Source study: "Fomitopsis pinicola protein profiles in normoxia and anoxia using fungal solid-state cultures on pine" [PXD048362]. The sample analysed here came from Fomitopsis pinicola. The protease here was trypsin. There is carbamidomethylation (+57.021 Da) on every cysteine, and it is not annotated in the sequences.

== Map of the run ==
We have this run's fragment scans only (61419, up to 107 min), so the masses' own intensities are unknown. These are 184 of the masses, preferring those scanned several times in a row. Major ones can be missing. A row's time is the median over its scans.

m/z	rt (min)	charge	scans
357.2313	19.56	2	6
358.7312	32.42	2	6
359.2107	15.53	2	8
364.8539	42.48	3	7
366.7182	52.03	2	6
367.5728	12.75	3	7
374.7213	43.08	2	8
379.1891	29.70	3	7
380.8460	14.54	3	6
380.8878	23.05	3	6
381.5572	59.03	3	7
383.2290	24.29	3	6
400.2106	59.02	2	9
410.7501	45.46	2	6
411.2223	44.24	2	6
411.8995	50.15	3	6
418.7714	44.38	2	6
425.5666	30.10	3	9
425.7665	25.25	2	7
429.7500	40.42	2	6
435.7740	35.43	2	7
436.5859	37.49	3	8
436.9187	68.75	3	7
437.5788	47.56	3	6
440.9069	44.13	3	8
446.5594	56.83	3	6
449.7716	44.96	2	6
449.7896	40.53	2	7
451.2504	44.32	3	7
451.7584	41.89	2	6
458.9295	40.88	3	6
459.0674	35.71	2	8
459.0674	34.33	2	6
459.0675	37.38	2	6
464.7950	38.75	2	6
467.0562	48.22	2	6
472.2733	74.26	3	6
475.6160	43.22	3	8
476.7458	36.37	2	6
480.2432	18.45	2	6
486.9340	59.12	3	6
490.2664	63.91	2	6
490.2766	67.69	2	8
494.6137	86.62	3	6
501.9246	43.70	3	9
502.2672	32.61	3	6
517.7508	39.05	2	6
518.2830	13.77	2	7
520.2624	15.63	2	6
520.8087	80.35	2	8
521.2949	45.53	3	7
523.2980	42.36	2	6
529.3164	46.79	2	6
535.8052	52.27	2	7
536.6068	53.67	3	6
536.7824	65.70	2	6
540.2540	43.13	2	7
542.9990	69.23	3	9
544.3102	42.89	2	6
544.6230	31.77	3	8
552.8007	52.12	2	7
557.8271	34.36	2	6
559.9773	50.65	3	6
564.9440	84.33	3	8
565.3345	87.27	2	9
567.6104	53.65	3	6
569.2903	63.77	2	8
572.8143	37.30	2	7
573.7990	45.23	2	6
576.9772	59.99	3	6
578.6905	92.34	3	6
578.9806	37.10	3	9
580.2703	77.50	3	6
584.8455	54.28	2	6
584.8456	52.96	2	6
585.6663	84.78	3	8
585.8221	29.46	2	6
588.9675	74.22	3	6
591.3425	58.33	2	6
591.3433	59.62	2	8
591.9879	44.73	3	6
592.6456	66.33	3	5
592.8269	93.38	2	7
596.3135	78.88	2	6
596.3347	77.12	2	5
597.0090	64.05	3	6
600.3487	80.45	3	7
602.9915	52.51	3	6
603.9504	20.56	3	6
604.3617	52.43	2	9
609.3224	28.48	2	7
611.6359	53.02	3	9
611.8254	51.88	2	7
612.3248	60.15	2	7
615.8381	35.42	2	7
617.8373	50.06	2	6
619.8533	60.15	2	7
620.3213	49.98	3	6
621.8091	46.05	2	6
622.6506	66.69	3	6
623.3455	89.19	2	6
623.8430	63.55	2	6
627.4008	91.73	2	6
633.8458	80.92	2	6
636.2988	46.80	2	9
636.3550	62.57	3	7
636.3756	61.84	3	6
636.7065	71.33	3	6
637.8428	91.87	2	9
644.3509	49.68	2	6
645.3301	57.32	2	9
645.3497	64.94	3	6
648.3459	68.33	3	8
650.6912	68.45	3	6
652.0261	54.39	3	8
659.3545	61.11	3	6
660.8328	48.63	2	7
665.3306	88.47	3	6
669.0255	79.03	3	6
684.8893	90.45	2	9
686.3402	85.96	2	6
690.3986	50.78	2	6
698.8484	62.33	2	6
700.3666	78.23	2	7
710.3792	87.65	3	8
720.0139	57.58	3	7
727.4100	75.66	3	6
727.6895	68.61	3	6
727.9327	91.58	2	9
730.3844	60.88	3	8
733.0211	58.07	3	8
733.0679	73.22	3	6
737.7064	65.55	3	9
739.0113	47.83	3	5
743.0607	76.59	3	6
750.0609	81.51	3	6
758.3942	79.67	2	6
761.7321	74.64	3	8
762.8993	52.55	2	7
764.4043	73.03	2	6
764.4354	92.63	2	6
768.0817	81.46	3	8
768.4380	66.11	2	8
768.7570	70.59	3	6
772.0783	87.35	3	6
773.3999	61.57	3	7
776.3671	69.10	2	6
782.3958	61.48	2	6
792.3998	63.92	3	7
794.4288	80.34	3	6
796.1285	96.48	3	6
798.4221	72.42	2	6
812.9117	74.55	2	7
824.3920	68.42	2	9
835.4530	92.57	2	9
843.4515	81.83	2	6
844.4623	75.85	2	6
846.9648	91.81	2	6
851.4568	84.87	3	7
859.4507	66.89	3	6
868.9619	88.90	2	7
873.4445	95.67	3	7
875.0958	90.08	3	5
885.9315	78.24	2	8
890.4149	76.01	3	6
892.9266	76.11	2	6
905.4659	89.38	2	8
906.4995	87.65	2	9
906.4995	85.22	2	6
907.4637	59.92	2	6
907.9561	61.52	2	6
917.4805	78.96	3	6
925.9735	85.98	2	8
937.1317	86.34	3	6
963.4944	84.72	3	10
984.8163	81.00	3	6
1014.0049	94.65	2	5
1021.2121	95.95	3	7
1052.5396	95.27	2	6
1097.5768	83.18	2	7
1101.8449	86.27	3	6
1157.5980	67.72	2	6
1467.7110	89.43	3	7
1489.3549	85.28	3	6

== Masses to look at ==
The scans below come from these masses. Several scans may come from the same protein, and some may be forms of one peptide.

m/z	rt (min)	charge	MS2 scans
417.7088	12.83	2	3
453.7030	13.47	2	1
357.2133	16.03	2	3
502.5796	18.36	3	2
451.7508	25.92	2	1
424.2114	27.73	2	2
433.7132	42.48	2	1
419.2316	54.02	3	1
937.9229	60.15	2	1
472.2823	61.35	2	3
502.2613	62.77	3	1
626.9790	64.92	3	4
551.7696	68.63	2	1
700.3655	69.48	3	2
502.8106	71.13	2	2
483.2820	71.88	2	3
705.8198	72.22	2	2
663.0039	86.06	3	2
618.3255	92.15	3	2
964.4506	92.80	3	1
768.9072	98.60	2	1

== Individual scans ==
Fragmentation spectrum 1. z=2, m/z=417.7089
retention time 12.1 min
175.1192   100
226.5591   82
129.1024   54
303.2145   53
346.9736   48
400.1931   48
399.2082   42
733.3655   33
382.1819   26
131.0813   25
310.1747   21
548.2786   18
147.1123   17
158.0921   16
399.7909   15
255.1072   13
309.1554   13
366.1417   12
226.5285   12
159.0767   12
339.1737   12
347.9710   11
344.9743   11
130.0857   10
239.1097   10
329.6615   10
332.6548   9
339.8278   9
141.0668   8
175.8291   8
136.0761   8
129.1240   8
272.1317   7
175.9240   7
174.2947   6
Matched peaks: y1 +K at 147.1123; y2 +Y at 310.1747; y4 +TH at 548.2786; y6 +GQ at 733.3655; b2 +TG at 159.0767; y1-H2O at 129.1024; y1-NH3 at 130.0857; b2-H2O at 141.0668; a2 at 131.0813; Y immonium at 136.0761
Top hit: TGQTHYK
Confidence: high
Source protein: Mitochondrial aspartate-glutamate transporter AGC1 (FOMPIDRAFT_1022455, S8FQH4, Fomitopsis schrenkii)

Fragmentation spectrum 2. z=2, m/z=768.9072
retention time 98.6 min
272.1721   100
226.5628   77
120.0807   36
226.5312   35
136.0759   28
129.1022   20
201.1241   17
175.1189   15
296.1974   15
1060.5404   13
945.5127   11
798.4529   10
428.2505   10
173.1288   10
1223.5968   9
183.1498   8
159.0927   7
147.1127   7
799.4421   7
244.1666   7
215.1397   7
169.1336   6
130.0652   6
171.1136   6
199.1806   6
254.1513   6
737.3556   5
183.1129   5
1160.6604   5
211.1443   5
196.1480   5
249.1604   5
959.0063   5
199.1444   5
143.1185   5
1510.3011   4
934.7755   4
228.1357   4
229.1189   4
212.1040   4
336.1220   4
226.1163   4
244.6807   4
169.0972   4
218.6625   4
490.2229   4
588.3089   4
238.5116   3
Matched peaks: y1 +R at 175.1189; y2 +P at 272.1721; y7 at 798.4529; y8 +F at 945.5127; y9 +D at 1060.5404; y10 +Y at 1223.5968; b2 +LS at 201.1241; b2-H2O at 183.1129; b3-H2O at 296.1974; a2 at 173.1288; LD internal at 229.1189; F immonium at 120.0807; Y immonium at 136.0759
Top hit: LSLYDFGQLLDPR
Confidence: very high
Source protein: Mitochondrial aspartate-glutamate transporter AGC1 (FOMPIDRAFT_1022455, S8FQH4, Fomitopsis schrenkii)

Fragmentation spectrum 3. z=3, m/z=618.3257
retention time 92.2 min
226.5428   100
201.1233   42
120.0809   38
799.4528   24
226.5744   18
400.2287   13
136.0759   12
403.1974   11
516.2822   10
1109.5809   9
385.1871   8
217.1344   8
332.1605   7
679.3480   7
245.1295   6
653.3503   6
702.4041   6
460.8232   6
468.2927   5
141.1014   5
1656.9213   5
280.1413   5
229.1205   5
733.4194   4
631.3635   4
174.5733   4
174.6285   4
Matched peaks: y4 at 468.2927; y5 +Y at 631.3635; y6 +A at 702.4041; y7 +P at 799.4528; y7++ at 400.2287; y9 +YF at 1109.5809; b2 +DI at 229.1205; a2 at 201.1233; PF-CO internal at 217.1344; PF internal at 245.1295; PFS internal at 332.1605; PFSAI internal at 516.2822; PAYAHL internal at 653.3503; PFSAIY internal at 679.3480; F immonium at 120.0809; Y immonium at 136.0759
Top hit: DIPFSAIYFPAYAHLK
Confidence: high
Source protein: Mitochondrial aspartate-glutamate transporter AGC1 (FOMPIDRAFT_1022455, S8FQH4, Fomitopsis schrenkii)

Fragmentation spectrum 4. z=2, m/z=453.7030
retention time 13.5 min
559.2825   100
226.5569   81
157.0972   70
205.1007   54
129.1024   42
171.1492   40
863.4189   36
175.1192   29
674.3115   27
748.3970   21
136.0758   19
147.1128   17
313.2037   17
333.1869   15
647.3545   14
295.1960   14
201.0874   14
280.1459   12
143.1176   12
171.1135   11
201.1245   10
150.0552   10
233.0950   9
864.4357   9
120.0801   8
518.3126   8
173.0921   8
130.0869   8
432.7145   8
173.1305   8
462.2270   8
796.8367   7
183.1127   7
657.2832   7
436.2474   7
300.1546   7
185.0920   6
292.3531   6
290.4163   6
Matched peaks: y1 +R at 175.1192; y3 +TG at 333.1869; y4 +E at 462.2270; y5 +P at 559.2825; y5++ at 280.1459; y6 +D at 674.3115; b2 +TM at 233.0950; y6-NH3 at 657.2832; a2 at 205.1007
Top hit: TMDPETGR
Confidence: very high
Source protein: Mitochondrial aspartate-glutamate transporter AGC1 (FOMPIDRAFT_1022455, S8FQH4, Fomitopsis schrenkii)

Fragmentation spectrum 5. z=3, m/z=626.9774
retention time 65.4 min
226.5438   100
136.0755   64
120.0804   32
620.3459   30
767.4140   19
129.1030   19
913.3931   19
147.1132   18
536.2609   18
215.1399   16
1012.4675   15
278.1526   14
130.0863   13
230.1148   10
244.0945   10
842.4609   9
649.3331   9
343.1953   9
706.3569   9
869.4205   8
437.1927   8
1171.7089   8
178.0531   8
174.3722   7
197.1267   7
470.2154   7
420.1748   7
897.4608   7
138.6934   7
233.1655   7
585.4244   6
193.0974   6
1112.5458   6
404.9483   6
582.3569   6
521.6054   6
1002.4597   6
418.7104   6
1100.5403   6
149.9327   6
Matched peaks: y1 +K at 147.1132; y2 +M at 278.1526; y5 +TQL at 620.3459; y6 +F at 767.4140; b4 at 437.1927; b5 +V at 536.2609; b6 +L at 649.3331; b7 +G at 706.3569; b8 +Y at 869.4205; y1-H2O at 129.1030; y1-NH3 at 130.0863; TQ internal at 230.1148; NE internal at 244.0945; F immonium at 120.0804; Y immonium at 136.0755
Top hit: NGQHVLGYNEFTQLMK
Confidence: very high
Source protein: Mitochondrial aspartate-glutamate transporter AGC1 (FOMPIDRAFT_1022455, S8FQH4, Fomitopsis schrenkii)

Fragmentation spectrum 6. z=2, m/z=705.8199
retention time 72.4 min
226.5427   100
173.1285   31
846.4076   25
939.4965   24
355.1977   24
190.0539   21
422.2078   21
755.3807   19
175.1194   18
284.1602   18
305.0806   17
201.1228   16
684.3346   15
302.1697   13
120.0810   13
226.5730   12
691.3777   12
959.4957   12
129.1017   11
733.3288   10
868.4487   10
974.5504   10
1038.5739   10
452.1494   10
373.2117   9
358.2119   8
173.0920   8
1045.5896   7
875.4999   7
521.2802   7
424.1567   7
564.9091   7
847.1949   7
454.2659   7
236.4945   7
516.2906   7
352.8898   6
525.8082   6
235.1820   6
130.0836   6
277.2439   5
Matched peaks: y1 +R at 175.1194; y6 at 733.3288; y7 +L at 846.4076; y8 +L at 959.4957; b1 +(+42.01)-M(+15.99) at 190.0539; b2 +D at 305.0806; b3 +F at 452.1494; a3 at 424.1567; F immonium at 120.0810
Top hit: (+42.01)-M(+15.99)DFLLNQSNDR
Confidence: very high
Source protein: DUF7721 domain-containing protein (DAEQUDRAFT_546219, A0A165T189, Daedalea quercina)
Looks chimeric with: SITAVAIAYVM(+15.99)QK (2+, m/z 705.89): b2 at 201.1228; b3 at 302.1697; b4 at 373.2117; y3 at 422.2078; y4 at 521.2802; y6 at 755.3807; y8 at 939.4965; y9 at 1038.5739

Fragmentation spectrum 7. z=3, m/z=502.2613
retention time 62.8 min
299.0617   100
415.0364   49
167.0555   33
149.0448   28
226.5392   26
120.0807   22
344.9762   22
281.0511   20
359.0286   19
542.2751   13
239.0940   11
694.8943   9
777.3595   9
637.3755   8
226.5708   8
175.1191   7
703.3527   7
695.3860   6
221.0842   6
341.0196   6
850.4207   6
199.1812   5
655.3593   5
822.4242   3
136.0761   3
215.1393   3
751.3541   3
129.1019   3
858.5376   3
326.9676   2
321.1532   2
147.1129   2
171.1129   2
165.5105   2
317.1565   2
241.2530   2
Matched peaks: y1 +R at 175.1191; y4 +GFY at 542.2751; y5 +L at 655.3593; b6 at 703.3527; b7 +F at 850.4207; y2-NH3 at 321.1532; a7 at 822.4242; F immonium at 120.0807; Y immonium at 136.0761
Top hit: VFRNEGFLGFYR
Confidence: high
Source protein: Mitochondrial aspartate-glutamate transporter AGC1 (FOMPIDRAFT_1022455, S8FQH4, Fomitopsis schrenkii)

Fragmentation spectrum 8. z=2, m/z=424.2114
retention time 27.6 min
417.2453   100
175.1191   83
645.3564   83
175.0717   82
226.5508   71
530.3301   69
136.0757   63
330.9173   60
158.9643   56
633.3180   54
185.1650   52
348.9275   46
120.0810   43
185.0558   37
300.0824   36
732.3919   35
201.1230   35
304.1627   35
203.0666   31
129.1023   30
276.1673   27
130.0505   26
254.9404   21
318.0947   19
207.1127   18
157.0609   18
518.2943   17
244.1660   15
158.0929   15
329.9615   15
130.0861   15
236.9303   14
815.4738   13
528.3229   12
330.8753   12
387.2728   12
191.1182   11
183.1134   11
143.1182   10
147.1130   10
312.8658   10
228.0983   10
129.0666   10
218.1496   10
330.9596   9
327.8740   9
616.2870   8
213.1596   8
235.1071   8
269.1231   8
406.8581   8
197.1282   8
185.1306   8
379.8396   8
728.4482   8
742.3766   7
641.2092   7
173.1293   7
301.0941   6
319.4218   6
Matched peaks: y1 +R at 175.1191; y2 +E at 304.1627; y3 +L at 417.2453; y4 +I at 530.3301; y5 +D at 645.3564; y6 +S at 732.3919; b2 +DS at 203.0666; b3 +D at 318.0947; y1-NH3 at 158.0929; b2-H2O at 185.0558; b3-H2O at 300.0824; a2 at 175.0717
Top hit: DSDILER
Confidence: very high
Source protein: Mitochondrial aspartate-glutamate transporter AGC1 (FOMPIDRAFT_1022455, S8FQH4, Fomitopsis schrenkii)

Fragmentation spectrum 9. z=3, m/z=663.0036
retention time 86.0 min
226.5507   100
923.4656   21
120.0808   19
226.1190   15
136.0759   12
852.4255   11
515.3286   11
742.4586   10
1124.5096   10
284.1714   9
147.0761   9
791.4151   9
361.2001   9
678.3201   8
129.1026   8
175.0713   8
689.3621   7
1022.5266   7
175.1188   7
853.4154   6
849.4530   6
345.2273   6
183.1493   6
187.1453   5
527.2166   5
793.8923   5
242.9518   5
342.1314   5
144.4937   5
Matched peaks: y2 +HK at 284.1714; y5 +EYL at 689.3621; y6 +Y at 852.4255; y7 +A at 923.4656; y8 +V at 1022.5266; b2 +SS at 175.0713; y1-H2O at 129.1026; a2 at 147.0761; AYEY internal at 527.2166; PQFGFT internal at 678.3201; F immonium at 120.0808; Y immonium at 136.0759
Top hit: SSPQFGFTLVAYEYLHK
Confidence: high
Source protein: Mitochondrial aspartate-glutamate transporter AGC1 (FOMPIDRAFT_1022455, S8FQH4, Fomitopsis schrenkii)

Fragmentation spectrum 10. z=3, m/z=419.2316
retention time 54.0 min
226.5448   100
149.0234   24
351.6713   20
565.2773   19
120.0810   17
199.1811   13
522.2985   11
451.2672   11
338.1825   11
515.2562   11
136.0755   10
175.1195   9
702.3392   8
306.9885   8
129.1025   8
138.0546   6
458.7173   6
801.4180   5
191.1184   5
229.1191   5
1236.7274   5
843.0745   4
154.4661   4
Matched peaks: y1 +R at 175.1195; y5 at 565.2773; y6 +H at 702.3392; y6++ at 351.6713; y8++ +DV at 458.7173; y9++ +L at 515.2562; a2 at 199.1811; F immonium at 120.0810
Top hit: ILLDVHGEFGR
Confidence: very high
Source protein: Mitochondrial aspartate-glutamate transporter AGC1 (FOMPIDRAFT_1022455, S8FQH4, Fomitopsis schrenkii)

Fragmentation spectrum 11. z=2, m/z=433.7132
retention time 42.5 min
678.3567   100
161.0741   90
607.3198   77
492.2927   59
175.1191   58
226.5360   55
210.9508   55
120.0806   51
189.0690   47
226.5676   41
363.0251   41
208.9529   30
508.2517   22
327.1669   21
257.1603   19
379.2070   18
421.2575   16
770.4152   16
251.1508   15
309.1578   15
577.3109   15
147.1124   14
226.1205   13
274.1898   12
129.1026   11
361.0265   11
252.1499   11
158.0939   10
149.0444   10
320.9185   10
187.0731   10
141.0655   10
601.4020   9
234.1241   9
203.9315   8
Matched peaks: y1 +R at 175.1191; y2 +V at 274.1898; y3 +F at 421.2575; y4 +A at 492.2927; y5 +D at 607.3198; y6 +A at 678.3567; b2 +GM at 189.0690; y1-NH3 at 158.0939; y2-NH3 at 257.1603; a2 at 161.0741; AD internal at 187.0731; F immonium at 120.0806
Top hit: GMADAFVR
Confidence: very high
Source protein: Mitochondrial aspartate-glutamate transporter AGC1 (FOMPIDRAFT_1022455, S8FQH4, Fomitopsis schrenkii)

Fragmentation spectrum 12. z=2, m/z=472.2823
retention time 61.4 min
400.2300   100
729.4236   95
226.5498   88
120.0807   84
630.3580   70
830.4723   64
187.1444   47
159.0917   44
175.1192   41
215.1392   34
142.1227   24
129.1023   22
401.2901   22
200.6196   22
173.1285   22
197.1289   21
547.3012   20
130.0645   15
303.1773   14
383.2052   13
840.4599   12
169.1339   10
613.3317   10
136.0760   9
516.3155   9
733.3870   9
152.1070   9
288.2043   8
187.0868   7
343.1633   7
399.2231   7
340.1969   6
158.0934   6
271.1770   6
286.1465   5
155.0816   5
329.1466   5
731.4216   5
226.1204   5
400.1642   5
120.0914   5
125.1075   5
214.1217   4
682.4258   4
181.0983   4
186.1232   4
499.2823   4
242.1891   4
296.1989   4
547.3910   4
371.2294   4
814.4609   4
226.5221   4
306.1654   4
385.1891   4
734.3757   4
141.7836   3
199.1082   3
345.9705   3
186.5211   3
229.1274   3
Matched peaks: y1 +R at 175.1192; y2 +I at 288.2043; y3 +L at 401.2901; y4 +D at 516.3155; y5 +N at 630.3580; y6 +V at 729.4236; y7 +T at 830.4723; b2 +LT at 215.1392; y1-NH3 at 158.0934; y2-NH3 at 271.1770; y4-NH3 at 499.2823; y5-NH3 at 613.3317; b2-H2O at 197.1289; b3-H2O at 296.1989; a2 at 187.1444; VND internal at 329.1466; NDL internal at 343.1633
Top hit: LTVNDLIR
Confidence: very high
Source protein: Mitochondrial aspartate-glutamate transporter AGC1 (FOMPIDRAFT_1022455, S8FQH4, Fomitopsis schrenkii)
Looks chimeric with: IKELPTWFPGAR (3+, m/z 472.27): b2 at 242.1891; y3 at 303.1773; b3 at 371.2294; y4 at 400.2300; y5 at 547.3012

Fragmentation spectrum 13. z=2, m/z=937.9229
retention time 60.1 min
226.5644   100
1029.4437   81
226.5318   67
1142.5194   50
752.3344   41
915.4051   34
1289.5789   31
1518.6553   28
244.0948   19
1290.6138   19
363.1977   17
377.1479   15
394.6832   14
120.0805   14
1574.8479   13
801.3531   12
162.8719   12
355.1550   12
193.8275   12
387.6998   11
Matched peaks: y3 +STR at 363.1977; y6 +CQT at 752.3344; y7 +Y at 915.4051; y8 +N at 1029.4437; y9 +L at 1142.5194; y10 +F at 1289.5789; y12 +ND at 1518.6553; F immonium at 120.0805
Top hit: IDQNDFLNYCQTSTR
Confidence: very high
Source protein: Mitochondrial aspartate-glutamate transporter AGC1 (FOMPIDRAFT_1022455, S8FQH4, Fomitopsis schrenkii)

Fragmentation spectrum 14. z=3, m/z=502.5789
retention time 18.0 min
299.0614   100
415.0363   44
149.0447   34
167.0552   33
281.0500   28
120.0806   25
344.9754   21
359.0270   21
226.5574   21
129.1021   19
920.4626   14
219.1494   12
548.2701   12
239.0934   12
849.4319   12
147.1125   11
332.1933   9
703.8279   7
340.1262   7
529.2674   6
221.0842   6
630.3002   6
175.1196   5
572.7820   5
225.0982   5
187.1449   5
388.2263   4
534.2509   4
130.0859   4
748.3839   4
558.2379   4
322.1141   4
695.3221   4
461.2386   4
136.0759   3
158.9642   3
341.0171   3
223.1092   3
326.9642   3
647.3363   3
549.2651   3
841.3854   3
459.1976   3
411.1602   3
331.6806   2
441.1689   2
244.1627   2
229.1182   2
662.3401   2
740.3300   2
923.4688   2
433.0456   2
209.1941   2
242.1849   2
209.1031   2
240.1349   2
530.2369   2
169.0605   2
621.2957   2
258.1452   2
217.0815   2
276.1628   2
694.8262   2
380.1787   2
Matched peaks: no assignments
Top hit: unknown

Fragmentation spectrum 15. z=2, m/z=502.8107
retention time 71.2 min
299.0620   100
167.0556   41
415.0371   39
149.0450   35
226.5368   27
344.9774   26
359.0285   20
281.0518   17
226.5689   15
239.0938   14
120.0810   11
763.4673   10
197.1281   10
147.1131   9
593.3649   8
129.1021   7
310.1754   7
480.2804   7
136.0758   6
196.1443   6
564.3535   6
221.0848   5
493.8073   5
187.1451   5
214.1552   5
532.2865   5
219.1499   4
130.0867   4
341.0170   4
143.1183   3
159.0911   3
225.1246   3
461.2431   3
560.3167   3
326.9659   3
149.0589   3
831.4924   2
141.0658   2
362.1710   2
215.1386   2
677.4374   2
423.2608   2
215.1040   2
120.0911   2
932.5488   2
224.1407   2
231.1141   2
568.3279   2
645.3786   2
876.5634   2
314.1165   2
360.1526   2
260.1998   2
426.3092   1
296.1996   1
Matched peaks: y1 +K at 147.1131; y2 +Y at 310.1754; y3 +L at 423.2608; y4 +G at 480.2804; y5 +L at 593.3649; y7 +GL at 763.4673; y8 +L at 876.5634; y1-H2O at 129.1021; y1-NH3 at 130.0867; b2-H2O at 224.1407; b2-NH3 at 225.1246; b6-H2O at 564.3535; b7-H2O at 677.4374; a2 at 214.1552; parent-H2O++ at 493.8073; Y immonium at 136.0758
Top hit: QLGLLGLYK
Confidence: very high
Source protein: Mitochondrial aspartate-glutamate transporter AGC1 (FOMPIDRAFT_1022455, S8FQH4, Fomitopsis schrenkii)

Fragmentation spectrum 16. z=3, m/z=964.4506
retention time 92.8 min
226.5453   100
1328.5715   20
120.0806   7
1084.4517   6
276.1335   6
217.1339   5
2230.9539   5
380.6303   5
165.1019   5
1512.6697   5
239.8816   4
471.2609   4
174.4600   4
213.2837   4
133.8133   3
Matched peaks: y8 at 1084.4517; y10 +PF at 1328.5715; y12 +AI at 1512.6697; b2 +FQ at 276.1335; F immonium at 120.0806
Top hit: FQNVFKENVGSEAIPFDFDCDWVK
Confidence: low
Source protein: Mitochondrial aspartate-glutamate transporter AGC1 (FOMPIDRAFT_1022455, S8FQH4, Fomitopsis schrenkii), if the peptide is right

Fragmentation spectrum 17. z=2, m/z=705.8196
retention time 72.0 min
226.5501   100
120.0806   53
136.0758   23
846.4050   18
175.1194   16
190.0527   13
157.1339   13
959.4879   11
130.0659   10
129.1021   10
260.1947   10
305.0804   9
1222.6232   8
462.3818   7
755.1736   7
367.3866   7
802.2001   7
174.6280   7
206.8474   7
Same precursor as scan 6 and at about the same time. Recurring here: that scan's b1, b2, y1, y7 and y8.
Matched peaks: y1 +R at 175.1194; y7 at 846.4050; y8 +L at 959.4879; b1 +(+42.01)-M(+15.99) at 190.0527; b2 +D at 305.0804; F immonium at 120.0806
Top hit: (+42.01)-M(+15.99)DFLLNQSNDR
Confidence: very high
Source protein: DUF7721 domain-containing protein (DAEQUDRAFT_546219, A0A165T189, Daedalea quercina)

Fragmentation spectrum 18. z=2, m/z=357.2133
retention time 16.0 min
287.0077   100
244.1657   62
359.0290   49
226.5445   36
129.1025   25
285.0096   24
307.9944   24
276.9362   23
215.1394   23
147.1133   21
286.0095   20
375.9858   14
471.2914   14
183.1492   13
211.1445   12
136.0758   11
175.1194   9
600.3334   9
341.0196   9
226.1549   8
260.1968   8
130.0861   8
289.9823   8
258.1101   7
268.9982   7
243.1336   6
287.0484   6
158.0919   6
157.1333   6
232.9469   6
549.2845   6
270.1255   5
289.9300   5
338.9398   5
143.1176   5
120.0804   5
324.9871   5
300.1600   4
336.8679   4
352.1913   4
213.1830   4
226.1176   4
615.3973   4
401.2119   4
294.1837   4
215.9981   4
Matched peaks: y1 +K at 147.1133; y2 +P at 244.1657; y5 +GAV at 471.2914; y6 +E at 600.3334; b2 +LE at 243.1336; b3 +G at 300.1600; y1-H2O at 129.1025; y1-NH3 at 130.0861; y2-H2O at 226.1549; a2 at 215.1394; EGA internal at 258.1101
Top hit: LEGAVPK
Confidence: moderate
Source protein: Mitochondrial aspartate-glutamate transporter AGC1 (FOMPIDRAFT_1022455, S8FQH4, Fomitopsis schrenkii), if the peptide is right

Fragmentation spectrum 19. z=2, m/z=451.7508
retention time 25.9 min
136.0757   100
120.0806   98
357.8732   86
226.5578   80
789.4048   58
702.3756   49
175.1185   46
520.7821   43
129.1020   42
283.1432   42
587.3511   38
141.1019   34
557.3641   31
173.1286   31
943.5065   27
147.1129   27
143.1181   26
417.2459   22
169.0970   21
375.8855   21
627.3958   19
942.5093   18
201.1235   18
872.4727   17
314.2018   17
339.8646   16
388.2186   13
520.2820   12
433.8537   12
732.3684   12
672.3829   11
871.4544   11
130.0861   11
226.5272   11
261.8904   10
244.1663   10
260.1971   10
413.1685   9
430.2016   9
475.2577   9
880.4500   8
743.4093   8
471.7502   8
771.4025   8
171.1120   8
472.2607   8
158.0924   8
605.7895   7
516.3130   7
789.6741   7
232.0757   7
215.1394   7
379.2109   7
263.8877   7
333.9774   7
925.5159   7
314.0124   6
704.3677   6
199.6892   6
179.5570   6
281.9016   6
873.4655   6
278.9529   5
Matched peaks: y1 +R at 175.1185; y3 +IE at 417.2459; y4 +V at 516.3130; y5 +A at 587.3511; y6 +D at 702.3756; y7 +S at 789.4048; b2 +LS at 201.1235; y1-NH3 at 158.0924; y7-H2O at 771.4025; a2 at 173.1286
Top hit: LSDAVIER
Confidence: very high
Source protein: Mitochondrial aspartate-glutamate transporter AGC1 (FOMPIDRAFT_1022455, S8FQH4, Fomitopsis schrenkii)

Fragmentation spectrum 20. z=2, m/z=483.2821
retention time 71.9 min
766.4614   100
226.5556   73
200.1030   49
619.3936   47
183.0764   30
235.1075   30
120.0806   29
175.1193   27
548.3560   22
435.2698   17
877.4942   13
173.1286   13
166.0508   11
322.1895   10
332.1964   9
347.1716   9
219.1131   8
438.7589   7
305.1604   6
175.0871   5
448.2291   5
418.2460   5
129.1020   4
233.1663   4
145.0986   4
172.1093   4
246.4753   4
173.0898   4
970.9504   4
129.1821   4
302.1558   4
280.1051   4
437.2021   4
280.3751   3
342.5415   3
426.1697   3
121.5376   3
Matched peaks: y1 +R at 175.1193; y2 +F at 322.1895; y3 +L at 435.2698; y4 +I at 548.3560; y5 +A at 619.3936; y6 +F at 766.4614; b2 +AQ at 200.1030; b3 +F at 347.1716; y2-NH3 at 305.1604; y3-NH3 at 418.2460; y7-NH3 at 877.4942; b2-NH3 at 183.0764; a2 at 172.1093; FA internal at 219.1131; FAI internal at 332.1964; F immonium at 120.0806
Top hit: AQFAILFR
Confidence: very high
Source protein: Mitochondrial aspartate-glutamate transporter AGC1 (FOMPIDRAFT_1022455, S8FQH4, Fomitopsis schrenkii)

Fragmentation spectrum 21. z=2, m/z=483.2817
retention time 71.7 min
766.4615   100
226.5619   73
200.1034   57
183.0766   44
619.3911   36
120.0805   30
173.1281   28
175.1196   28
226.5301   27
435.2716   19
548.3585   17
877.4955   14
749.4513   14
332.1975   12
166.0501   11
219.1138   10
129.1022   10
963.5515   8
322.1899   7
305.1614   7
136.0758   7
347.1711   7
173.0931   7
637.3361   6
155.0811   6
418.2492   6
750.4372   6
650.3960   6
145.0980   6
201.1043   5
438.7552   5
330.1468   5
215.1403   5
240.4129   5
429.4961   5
Same precursor as scan 20 and at about the same time. Recurring here: scan 20's b2, b3, y1, y2, y3, y4, y5 and y6.
Matched peaks: y1 +R at 175.1196; y2 +F at 322.1899; y3 +L at 435.2716; y4 +I at 548.3585; y5 +A at 619.3911; y6 +F at 766.4615; b2 +AQ at 200.1034; b3 +F at 347.1711; y2-NH3 at 305.1614; y3-NH3 at 418.2492; y7-NH3 at 877.4955; b2-NH3 at 183.0766; b3-NH3 at 330.1468; FA internal at 219.1138; FAI internal at 332.1975; F immonium at 120.0805; b2 isotope at 201.1043
Top hit: AQFAILFR
Confidence: very high
Source protein: Mitochondrial aspartate-glutamate transporter AGC1 (FOMPIDRAFT_1022455, S8FQH4, Fomitopsis schrenkii)

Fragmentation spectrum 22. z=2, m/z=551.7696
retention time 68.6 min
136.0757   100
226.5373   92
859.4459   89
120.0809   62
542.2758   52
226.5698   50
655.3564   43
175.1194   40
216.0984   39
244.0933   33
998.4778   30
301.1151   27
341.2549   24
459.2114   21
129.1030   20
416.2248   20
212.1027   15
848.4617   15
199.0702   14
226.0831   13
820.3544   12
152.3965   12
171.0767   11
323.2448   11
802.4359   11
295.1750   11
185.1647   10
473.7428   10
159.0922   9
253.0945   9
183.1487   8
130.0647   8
Compared with scan 7, the neutral mass is about 402.24 Da lighter. Shared peaks include that scan's y1, y4 and y5. Shifted by that mass: that scan's b6 to 301.1151 (b3 here).
Matched peaks: y1 +R at 175.1194; y4 +GFY at 542.2758; y5 +L at 655.3564; y6 +F at 802.4359; y7 +G at 859.4459; b2 +NE at 244.0933; b3 +G at 301.1151; b2-H2O at 226.0831; a2 at 216.0984; F immonium at 120.0809; Y immonium at 136.0757
Top hit: NEGFLGFYR
Confidence: very high
Source protein: Mitochondrial aspartate-glutamate transporter AGC1 (FOMPIDRAFT_1022455, S8FQH4, Fomitopsis schrenkii)

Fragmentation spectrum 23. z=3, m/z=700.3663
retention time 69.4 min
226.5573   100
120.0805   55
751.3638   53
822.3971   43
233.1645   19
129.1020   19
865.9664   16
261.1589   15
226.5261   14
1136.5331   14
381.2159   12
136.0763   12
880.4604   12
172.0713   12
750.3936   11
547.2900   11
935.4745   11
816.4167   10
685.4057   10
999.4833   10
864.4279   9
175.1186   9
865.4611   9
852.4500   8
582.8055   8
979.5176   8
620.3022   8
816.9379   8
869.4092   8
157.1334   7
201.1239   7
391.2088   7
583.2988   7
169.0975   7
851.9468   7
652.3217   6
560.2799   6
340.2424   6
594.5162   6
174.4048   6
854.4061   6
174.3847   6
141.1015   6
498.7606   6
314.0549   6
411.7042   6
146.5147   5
Matched peaks: y3 +FSK at 381.2159; y7 at 751.3638; y8 +A at 822.3971; y8++ at 411.7042; y9 +I at 935.4745; b2 +FL at 261.1589; b7 at 880.4604; b8 +V at 979.5176; b9++ +N at 547.2900; b10++ +A at 582.8055; y1-H2O at 129.1020; b14-NH3++ at 750.3936; a2 at 233.1645; AP-CO internal at 141.1015; AP internal at 169.0975; LS internal at 201.1239; F immonium at 120.0805
Top hit: FLSKEQFVNAIAPASDFSK
Confidence: high
Source protein: Mitochondrial aspartate-glutamate transporter AGC1 (FOMPIDRAFT_1022455, S8FQH4, Fomitopsis schrenkii)

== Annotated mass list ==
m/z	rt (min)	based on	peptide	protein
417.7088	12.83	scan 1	TGQTHYK	Mitochondrial aspartate-glutamate transporter AGC1 (S8FQH4)
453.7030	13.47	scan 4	TMDPETGR	Mitochondrial aspartate-glutamate transporter AGC1 (S8FQH4)
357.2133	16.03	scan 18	LEGAVPK (uncertain)	Mitochondrial aspartate-glutamate transporter AGC1 (S8FQH4), if the peptide is right
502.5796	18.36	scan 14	unlabelled	-
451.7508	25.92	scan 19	LSDAVIER	Mitochondrial aspartate-glutamate transporter AGC1 (S8FQH4)
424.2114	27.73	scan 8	DSDILER	Mitochondrial aspartate-glutamate transporter AGC1 (S8FQH4)
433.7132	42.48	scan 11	GMADAFVR	Mitochondrial aspartate-glutamate transporter AGC1 (S8FQH4)
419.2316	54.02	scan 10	ILLDVHGEFGR	Mitochondrial aspartate-glutamate transporter AGC1 (S8FQH4)
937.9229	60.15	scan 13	IDQNDFLNYCQTSTR	Mitochondrial aspartate-glutamate transporter AGC1 (S8FQH4)
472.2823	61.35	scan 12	LTVNDLIR	Mitochondrial aspartate-glutamate transporter AGC1 (S8FQH4)
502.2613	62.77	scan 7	VFRNEGFLGFYR	Mitochondrial aspartate-glutamate transporter AGC1 (S8FQH4)
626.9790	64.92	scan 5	NGQHVLGYNEFTQLMK	Mitochondrial aspartate-glutamate transporter AGC1 (S8FQH4)
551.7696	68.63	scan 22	NEGFLGFYR	Mitochondrial aspartate-glutamate transporter AGC1 (S8FQH4)
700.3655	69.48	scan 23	FLSKEQFVNAIAPASDFSK	Mitochondrial aspartate-glutamate transporter AGC1 (S8FQH4)
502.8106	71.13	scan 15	QLGLLGLYK	Mitochondrial aspartate-glutamate transporter AGC1 (S8FQH4)
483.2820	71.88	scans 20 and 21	AQFAILFR	Mitochondrial aspartate-glutamate transporter AGC1 (S8FQH4)
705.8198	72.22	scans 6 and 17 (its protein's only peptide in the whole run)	(+42.01)-M(+15.99)DFLLNQSNDR	DUF7721 domain-containing protein (A0A165T189) (rests on one peptide)
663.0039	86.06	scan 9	SSPQFGFTLVAYEYLHK	Mitochondrial aspartate-glutamate transporter AGC1 (S8FQH4)
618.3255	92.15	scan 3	DIPFSAIYFPAYAHLK	Mitochondrial aspartate-glutamate transporter AGC1 (S8FQH4)
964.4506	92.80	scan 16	FQNVFKENVGSEAIPFDFDCDWVK (uncertain)	Mitochondrial aspartate-glutamate transporter AGC1 (S8FQH4), if the peptide is right
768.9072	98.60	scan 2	LSLYDFGQLLDPR	Mitochondrial aspartate-glutamate transporter AGC1 (S8FQH4)

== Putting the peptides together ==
- Scans 1, 2, 3, 4, 5, 7, 8, 9, 10, 11, 12, 13, 15, 19, 20, 21, 22 and 23: 17 peptides of Mitochondrial aspartate-glutamate transporter AGC1 (FOMPIDRAFT_1022455, S8FQH4, Fomitopsis schrenkii). These scans cover residues 67-85, 89-96, 175-190, 229-236, 264-270, 284-298, 323-335, 405-416, 433-440, 443-450, 504-512, 521-536, 585-599, 620-636 and 671-681 of its 684 residues. Scans 16 and 18 may belong here too.